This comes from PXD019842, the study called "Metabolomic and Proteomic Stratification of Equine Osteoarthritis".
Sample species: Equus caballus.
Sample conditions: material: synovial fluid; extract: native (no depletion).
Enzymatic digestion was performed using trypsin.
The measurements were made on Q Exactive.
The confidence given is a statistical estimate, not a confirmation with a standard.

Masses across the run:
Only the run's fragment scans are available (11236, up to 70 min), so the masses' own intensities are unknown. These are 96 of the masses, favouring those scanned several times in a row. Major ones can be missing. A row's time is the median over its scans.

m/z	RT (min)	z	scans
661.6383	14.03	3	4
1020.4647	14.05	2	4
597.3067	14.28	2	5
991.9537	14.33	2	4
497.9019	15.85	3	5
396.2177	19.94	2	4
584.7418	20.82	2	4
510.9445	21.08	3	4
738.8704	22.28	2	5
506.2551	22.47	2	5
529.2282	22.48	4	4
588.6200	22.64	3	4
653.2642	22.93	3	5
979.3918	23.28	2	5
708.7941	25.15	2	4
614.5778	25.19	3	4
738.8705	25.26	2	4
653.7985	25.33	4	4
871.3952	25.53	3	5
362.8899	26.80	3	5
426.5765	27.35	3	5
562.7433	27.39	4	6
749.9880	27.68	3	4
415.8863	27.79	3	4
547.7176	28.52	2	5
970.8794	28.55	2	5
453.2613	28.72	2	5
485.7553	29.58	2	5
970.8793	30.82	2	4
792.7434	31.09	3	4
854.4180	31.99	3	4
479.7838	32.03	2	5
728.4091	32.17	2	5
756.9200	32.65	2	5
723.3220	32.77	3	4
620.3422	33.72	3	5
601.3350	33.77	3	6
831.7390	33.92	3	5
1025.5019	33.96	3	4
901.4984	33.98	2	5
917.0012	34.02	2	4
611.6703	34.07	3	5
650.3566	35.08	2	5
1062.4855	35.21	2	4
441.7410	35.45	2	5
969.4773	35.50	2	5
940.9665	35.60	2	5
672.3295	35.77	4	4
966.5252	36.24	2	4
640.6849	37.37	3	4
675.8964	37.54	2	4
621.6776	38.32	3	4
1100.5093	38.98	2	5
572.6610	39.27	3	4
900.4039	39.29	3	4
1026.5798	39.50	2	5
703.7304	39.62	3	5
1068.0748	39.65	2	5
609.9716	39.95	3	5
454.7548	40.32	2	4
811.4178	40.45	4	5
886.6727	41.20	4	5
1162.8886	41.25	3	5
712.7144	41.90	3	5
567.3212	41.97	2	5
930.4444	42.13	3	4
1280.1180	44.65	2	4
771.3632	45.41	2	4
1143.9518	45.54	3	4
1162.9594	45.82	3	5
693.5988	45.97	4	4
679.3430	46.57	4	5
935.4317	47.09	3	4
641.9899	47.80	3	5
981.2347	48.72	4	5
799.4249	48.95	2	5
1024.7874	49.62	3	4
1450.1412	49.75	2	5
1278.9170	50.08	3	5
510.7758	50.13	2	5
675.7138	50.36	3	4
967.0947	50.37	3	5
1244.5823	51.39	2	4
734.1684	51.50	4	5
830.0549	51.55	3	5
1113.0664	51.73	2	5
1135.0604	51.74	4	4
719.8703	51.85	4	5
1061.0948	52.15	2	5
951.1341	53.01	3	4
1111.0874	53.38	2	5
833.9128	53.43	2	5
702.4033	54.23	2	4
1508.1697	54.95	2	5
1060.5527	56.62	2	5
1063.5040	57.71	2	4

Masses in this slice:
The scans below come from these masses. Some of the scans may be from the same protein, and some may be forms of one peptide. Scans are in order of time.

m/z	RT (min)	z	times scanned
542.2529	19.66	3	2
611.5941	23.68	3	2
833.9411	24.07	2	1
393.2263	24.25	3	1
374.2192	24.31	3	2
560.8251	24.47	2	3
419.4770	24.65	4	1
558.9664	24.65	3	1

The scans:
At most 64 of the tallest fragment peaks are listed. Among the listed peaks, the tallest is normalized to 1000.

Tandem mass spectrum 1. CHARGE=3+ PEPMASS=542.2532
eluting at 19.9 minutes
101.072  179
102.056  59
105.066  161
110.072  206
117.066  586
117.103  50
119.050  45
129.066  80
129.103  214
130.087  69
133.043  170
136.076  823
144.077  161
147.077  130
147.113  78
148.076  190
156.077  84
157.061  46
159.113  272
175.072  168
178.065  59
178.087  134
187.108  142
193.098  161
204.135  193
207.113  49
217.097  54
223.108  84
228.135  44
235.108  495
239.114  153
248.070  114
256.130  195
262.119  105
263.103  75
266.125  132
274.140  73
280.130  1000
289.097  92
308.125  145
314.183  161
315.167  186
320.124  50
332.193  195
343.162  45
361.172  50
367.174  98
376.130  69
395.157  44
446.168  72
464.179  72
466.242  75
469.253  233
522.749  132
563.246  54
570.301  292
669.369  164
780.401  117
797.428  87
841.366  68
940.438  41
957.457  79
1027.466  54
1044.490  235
Peptide candidates:
1. [+57.0215]-SYSSVSC[+57.0215]QVTHQGK [70%]
2. something unlisted [30%]
Fragment annotation: {"101.072": "imm. Q", "110.072": "imm. H", "117.066": "a(1)", "129.103": "y(1)-H2O", "130.087": "y(1)-NH3", "133.043": "imm. C(cam)", "136.076": "imm. Y", "147.077": "internal SS-CO", "147.113": "y(1)", "157.061": "internal SS-H2O", "175.072": "internal SS", "187.108": "y(2)-NH3", "204.135": "y(2)", "228.135": "internal QV", "239.114": "internal TH", "248.070": "internal SC[+57.0215]", "256.130": "internal SSV-H2O", "266.125": "internal HQ", "274.140": "internal SSV", "280.130": "a(2)", "289.097": "internal C[+57.0215]Q", "308.125": "b(2)", "314.183": "y(3)-H2O", "315.167": "y(3)-NH3", "332.193": "y(3)", "361.172": "internal SSVS", "367.174": "internal THQ", "376.130": "internal SC[+57.0215]Q", "395.157": "b(3)", "464.179": "b(4)-H2O", "466.242": "internal QVTH", "469.253": "y(4)", "522.749": "y(9)++", "563.246": "b(5)-H2O", "570.301": "y(5)", "669.369": "y(6)", "780.401": "y(7)-NH3", "797.428": "y(7)", "940.438": "y(8)-NH3", "957.457": "y(8)", "1027.466": "y(9)-NH3", "1044.490": "y(9)"}

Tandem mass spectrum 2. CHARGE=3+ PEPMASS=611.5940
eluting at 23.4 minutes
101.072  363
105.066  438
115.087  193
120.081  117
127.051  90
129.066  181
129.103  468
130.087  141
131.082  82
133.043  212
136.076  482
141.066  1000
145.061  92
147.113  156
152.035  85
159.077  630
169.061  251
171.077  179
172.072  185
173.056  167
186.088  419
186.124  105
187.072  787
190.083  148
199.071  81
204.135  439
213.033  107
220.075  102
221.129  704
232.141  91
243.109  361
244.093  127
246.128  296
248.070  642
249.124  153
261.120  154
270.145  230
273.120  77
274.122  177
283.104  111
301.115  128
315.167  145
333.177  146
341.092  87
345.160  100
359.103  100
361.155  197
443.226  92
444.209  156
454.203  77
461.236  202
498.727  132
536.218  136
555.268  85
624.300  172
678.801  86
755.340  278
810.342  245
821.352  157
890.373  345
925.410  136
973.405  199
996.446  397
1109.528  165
Peptide candidates:
1. [+57.0215]-ADGQSC[+57.0215]LASMMYQEGK [80%]
2. something unlisted [20%]
Fragment annotation: {"101.072": "a(1)", "129.066": "b(1)", "129.103": "y(1)-H2O", "130.087": "y(1)-NH3", "133.043": "imm. C(cam)", "136.076": "imm. Y", "147.113": "y(1)", "186.124": "y(2)-H2O", "204.135": "y(2)", "244.093": "b(2)", "273.120": "a(3)", "283.104": "b(3)-H2O", "301.115": "b(3)", "315.167": "y(3)-H2O", "333.177": "y(3)", "345.160": "internal C[+57.0215]LA", "361.155": "internal SC[+57.0215]L", "443.226": "y(4)-H2O", "444.209": "y(4)-NH3", "461.236": "y(4)", "624.300": "y(5)", "755.340": "y(6)", "973.405": "y(8)"}

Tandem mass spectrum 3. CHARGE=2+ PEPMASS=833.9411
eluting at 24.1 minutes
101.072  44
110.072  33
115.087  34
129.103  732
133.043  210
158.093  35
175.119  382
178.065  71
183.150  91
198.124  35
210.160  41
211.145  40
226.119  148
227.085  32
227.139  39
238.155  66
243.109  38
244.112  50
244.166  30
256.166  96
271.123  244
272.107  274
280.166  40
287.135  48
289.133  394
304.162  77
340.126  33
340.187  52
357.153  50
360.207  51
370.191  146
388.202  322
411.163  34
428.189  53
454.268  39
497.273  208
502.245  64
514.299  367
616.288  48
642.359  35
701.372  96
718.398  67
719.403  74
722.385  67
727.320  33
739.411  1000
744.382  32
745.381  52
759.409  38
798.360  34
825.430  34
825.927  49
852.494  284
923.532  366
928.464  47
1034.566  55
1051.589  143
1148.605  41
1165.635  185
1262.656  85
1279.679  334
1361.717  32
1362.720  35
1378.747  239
Peptide candidates:
1. C[+57.0215]KVNNQALPQPIER [99%]
Fragment annotation: {"101.072": "imm. Q", "133.043": "a(1)", "158.093": "y(1)-NH3", "175.119": "y(1)", "183.150": "internal LP-CO", "198.124": "internal PQ-CO", "211.145": "internal LP", "226.119": "internal PQ", "243.109": "internal NQ", "271.123": "b(2)-H2O", "272.107": "b(2)-NH3", "287.135": "y(2)-NH3", "289.133": "b(2)", "304.162": "y(2)", "340.187": "internal PIE", "357.153": "internal NNQ", "360.207": "a(3)", "370.191": "b(3)-H2O", "388.202": "b(3)", "428.189": "internal NNQA", "497.273": "y(4)-NH3", "502.245": "b(4)", "514.299": "y(4)", "616.288": "b(5)", "642.359": "y(5)", "722.385": "y(6)-NH3", "727.320": "b(6)-NH3", "739.411": "y(6)", "798.360": "b(7)-NH3", "825.430": "precursor-NH3++", "825.927": "precursor-NH3++ isotope", "852.494": "y(7)", "923.532": "y(8)", "928.464": "b(8)", "1034.566": "y(9)-NH3", "1051.589": "y(9)", "1148.605": "y(10)-NH3", "1165.635": "y(10)", "1262.656": "y(11)-NH3", "1279.679": "y(11)", "1361.717": "y(12)-NH3", "1362.720": "y(12)-NH3 isotope", "1378.747": "y(12)"}

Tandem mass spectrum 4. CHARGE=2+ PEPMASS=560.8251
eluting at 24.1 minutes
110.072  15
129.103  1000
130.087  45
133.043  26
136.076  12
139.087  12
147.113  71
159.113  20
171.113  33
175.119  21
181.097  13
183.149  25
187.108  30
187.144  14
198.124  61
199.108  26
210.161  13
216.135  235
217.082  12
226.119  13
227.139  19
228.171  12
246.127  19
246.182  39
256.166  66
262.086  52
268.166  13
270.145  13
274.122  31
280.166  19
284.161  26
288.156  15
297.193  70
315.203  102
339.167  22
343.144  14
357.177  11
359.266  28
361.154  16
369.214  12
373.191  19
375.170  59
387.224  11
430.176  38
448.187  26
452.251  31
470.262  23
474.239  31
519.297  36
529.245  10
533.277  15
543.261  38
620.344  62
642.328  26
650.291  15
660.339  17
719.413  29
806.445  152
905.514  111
Peptide candidates:
1. SKVSVTC[+57.0215]LVK [99%]
Fragment annotation: {"129.103": "y(1)-H2O", "130.087": "y(1)-NH3", "133.043": "imm. C(cam)", "147.113": "y(1)", "198.124": "b(2)-H2O", "199.108": "b(2)-NH3", "216.135": "b(2)", "228.171": "y(2)-H2O", "246.182": "y(2)", "270.145": "internal SVT-H2O", "288.156": "internal SVT", "297.193": "b(3)-H2O", "315.203": "b(3)", "343.144": "internal VTC[+57.0215]-H2O", "359.266": "y(3)", "361.154": "internal VTC[+57.0215]", "373.191": "internal C[+57.0215]LV", "375.170": "internal TC[+57.0215]L", "387.224": "internal VSVT", "448.187": "internal SVTC[+57.0215]", "474.239": "internal VTC[+57.0215]L", "519.297": "y(4)", "620.344": "y(5)", "719.413": "y(6)", "806.445": "y(7)", "905.514": "y(8)"}

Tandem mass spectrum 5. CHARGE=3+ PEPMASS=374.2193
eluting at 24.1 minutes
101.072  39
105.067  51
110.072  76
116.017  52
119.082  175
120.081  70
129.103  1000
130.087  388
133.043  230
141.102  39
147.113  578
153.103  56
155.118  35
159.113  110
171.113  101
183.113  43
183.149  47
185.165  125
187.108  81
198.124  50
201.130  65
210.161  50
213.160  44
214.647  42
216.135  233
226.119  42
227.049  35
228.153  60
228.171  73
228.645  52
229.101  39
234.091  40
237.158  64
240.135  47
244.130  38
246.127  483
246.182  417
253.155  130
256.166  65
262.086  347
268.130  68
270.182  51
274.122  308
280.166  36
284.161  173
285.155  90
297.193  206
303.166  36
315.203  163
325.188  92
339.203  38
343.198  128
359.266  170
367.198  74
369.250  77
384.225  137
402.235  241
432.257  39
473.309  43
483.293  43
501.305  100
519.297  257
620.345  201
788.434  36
The same neutral mass as scan 4, at another charge and at about the same time. The peaks in common include scan 4's b(2), b(3), y(1), y(2), y(3), y(4) and y(5).
Peptide candidates:
1. SKVSVTC[+57.0215]LVK [99%]
Fragment annotation: {"129.103": "y(1)-H2O", "130.087": "y(1)-NH3", "133.043": "imm. C(cam)", "147.113": "y(1)", "198.124": "b(2)-H2O", "216.135": "b(2)", "228.171": "y(2)-H2O", "246.182": "y(2)", "297.193": "b(3)-H2O", "315.203": "b(3)", "359.266": "y(3)", "384.225": "b(4)-H2O", "402.235": "b(4)", "473.309": "a(5)", "483.293": "b(5)-H2O", "501.305": "b(5)", "519.297": "y(4)", "620.345": "y(5)", "788.434": "y(7)-H2O"}

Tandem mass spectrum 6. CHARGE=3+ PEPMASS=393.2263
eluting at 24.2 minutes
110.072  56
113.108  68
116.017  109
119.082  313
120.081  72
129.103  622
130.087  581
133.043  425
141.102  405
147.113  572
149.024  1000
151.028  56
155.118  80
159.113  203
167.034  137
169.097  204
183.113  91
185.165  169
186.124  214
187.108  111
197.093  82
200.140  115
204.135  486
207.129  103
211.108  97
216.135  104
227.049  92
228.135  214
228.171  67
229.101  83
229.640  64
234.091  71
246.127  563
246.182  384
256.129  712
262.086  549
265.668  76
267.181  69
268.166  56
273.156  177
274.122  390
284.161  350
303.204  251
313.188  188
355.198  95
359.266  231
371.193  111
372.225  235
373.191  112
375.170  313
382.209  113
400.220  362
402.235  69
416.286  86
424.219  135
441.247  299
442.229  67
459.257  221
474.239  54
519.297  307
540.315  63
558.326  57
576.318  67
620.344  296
Compared with scan 5, the neutral mass is about 57.02 Da heavier. Recurring here: scan 5's y(1), y(2), y(3), y(4) and y(5). Shifted by that mass: that scan's b(2) to 273.156, b(3) to 372.225, b(4) to 459.257, b(5) to 558.326.
Peptide candidates:
1. [+57.0215]-SKVSVTC[+57.0215]LVK [55%]
2. SK[+57.0215]VSVTC[+57.0215]LVK [15%]
3. something unlisted [30%]
The peaks do not settle the modification site.
Fragment annotation (best match): {"129.103": "y(1)-H2O", "130.087": "y(1)-NH3", "133.043": "imm. C(cam)", "147.113": "y(1)", "228.171": "y(2)-H2O", "246.182": "y(2)", "256.129": "b(2)-NH3", "273.156": "b(2)", "355.198": "b(3)-NH3", "359.266": "y(3)", "372.225": "b(3)", "373.191": "internal C[+57.0215]LV", "375.170": "internal TC[+57.0215]L", "441.247": "b(4)-H2O", "442.229": "b(4)-NH3", "459.257": "b(4)", "474.239": "internal VTC[+57.0215]L", "519.297": "y(4)", "540.315": "b(5)-H2O", "558.326": "b(5)", "620.344": "y(5)"}

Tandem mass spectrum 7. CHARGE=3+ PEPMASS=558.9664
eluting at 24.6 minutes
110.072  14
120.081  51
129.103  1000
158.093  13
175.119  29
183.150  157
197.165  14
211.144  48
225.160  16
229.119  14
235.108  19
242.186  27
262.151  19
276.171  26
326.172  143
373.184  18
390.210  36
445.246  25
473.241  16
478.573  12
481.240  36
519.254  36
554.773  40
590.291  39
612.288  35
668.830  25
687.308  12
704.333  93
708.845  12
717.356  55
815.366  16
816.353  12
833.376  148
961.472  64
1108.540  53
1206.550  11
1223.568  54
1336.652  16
Peptide candidates:
1. LKPLDFKENAEQSR [98%]
Fragment annotation: {"120.081": "imm. F", "158.093": "y(1)-NH3", "175.119": "y(1)", "225.160": "b(2)-NH3", "242.186": "b(2)", "262.151": "y(2)", "326.172": "internal PLD", "373.184": "y(3)-NH3", "390.210": "y(3)", "473.241": "internal PLDF", "478.573": "y(12)+++", "481.240": "y(8)++", "519.254": "y(4)", "554.773": "y(9)++", "590.291": "y(5)", "612.288": "y(10)++", "668.830": "y(11)++", "687.308": "y(6)-NH3", "704.333": "y(6)", "708.845": "y(12)-NH3++", "717.356": "y(12)++", "815.366": "y(7)-H2O", "816.353": "y(7)-NH3", "833.376": "y(7)", "961.472": "y(8)", "1108.540": "y(9)", "1206.550": "y(10)-NH3", "1223.568": "y(10)", "1336.652": "y(11)"}

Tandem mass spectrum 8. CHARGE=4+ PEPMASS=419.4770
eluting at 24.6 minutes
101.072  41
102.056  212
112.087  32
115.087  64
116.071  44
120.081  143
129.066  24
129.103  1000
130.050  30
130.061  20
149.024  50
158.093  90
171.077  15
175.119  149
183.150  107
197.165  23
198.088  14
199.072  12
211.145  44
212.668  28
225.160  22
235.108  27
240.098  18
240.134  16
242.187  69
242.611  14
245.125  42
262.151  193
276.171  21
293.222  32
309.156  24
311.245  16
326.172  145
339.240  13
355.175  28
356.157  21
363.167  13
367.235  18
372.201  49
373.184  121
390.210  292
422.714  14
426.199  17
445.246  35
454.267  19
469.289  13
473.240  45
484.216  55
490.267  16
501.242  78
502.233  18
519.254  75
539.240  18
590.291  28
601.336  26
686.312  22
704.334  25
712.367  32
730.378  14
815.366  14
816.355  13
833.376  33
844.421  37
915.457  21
The same neutral mass as scan 7, in a different charge state and at about the same time. Shared peaks include scan 7's b(2), y(1), y(2), y(3), y(4), y(5), y(6) and y(7).
Peptide candidates:
1. LKPLDFKENAEQSR [98%]
Fragment annotation: {"101.072": "imm. Q", "102.056": "imm. E", "112.087": "imm. R-NH3", "120.081": "imm. F", "158.093": "y(1)-NH3", "175.119": "y(1)", "225.160": "b(2)-NH3", "242.187": "b(2)", "245.125": "y(2)-NH3", "262.151": "y(2)", "311.245": "a(3)", "326.172": "internal PLD", "339.240": "b(3)", "372.201": "y(3)-H2O", "373.184": "y(3)-NH3", "390.210": "y(3)", "454.267": "internal KPLD", "473.240": "internal PLDF", "501.242": "y(4)-H2O", "519.254": "y(4)", "590.291": "y(5)", "601.336": "internal PLDFK", "704.334": "y(6)", "730.378": "internal PLDFKE", "815.366": "y(7)-H2O", "816.355": "y(7)-NH3", "833.376": "y(7)"}

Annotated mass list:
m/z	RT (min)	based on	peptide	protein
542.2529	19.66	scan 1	[+57.0215]-SYSSVSC[+57.0215]QVTHQGK (uncertain)	IGL, if the peptide is right
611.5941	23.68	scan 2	[+57.0215]-ADGQSC[+57.0215]LASMMYQEGK (uncertain)	SERPINC1, if the peptide is right
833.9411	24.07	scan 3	C[+57.0215]KVNNQALPQPIER	IGHM
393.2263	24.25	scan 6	[+57.0215]-SKVSVTC[+57.0215]LVK (uncertain)	IGHM, if the peptide is right
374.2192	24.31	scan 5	SKVSVTC[+57.0215]LVK	IGHM
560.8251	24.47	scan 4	SKVSVTC[+57.0215]LVK	IGHM
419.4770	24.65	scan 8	LKPLDFKENAEQSR	SERPINC1
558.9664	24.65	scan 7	LKPLDFKENAEQSR	SERPINC1

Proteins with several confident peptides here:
- Scans 3, 4 and 5: 2 peptides of Immunoglobulin heavy constant mu (IGHM, A0A3Q2I9S7). These scans cover residues 237-250 and 277-286 of its 453 residues. Scan 6 may belong here too.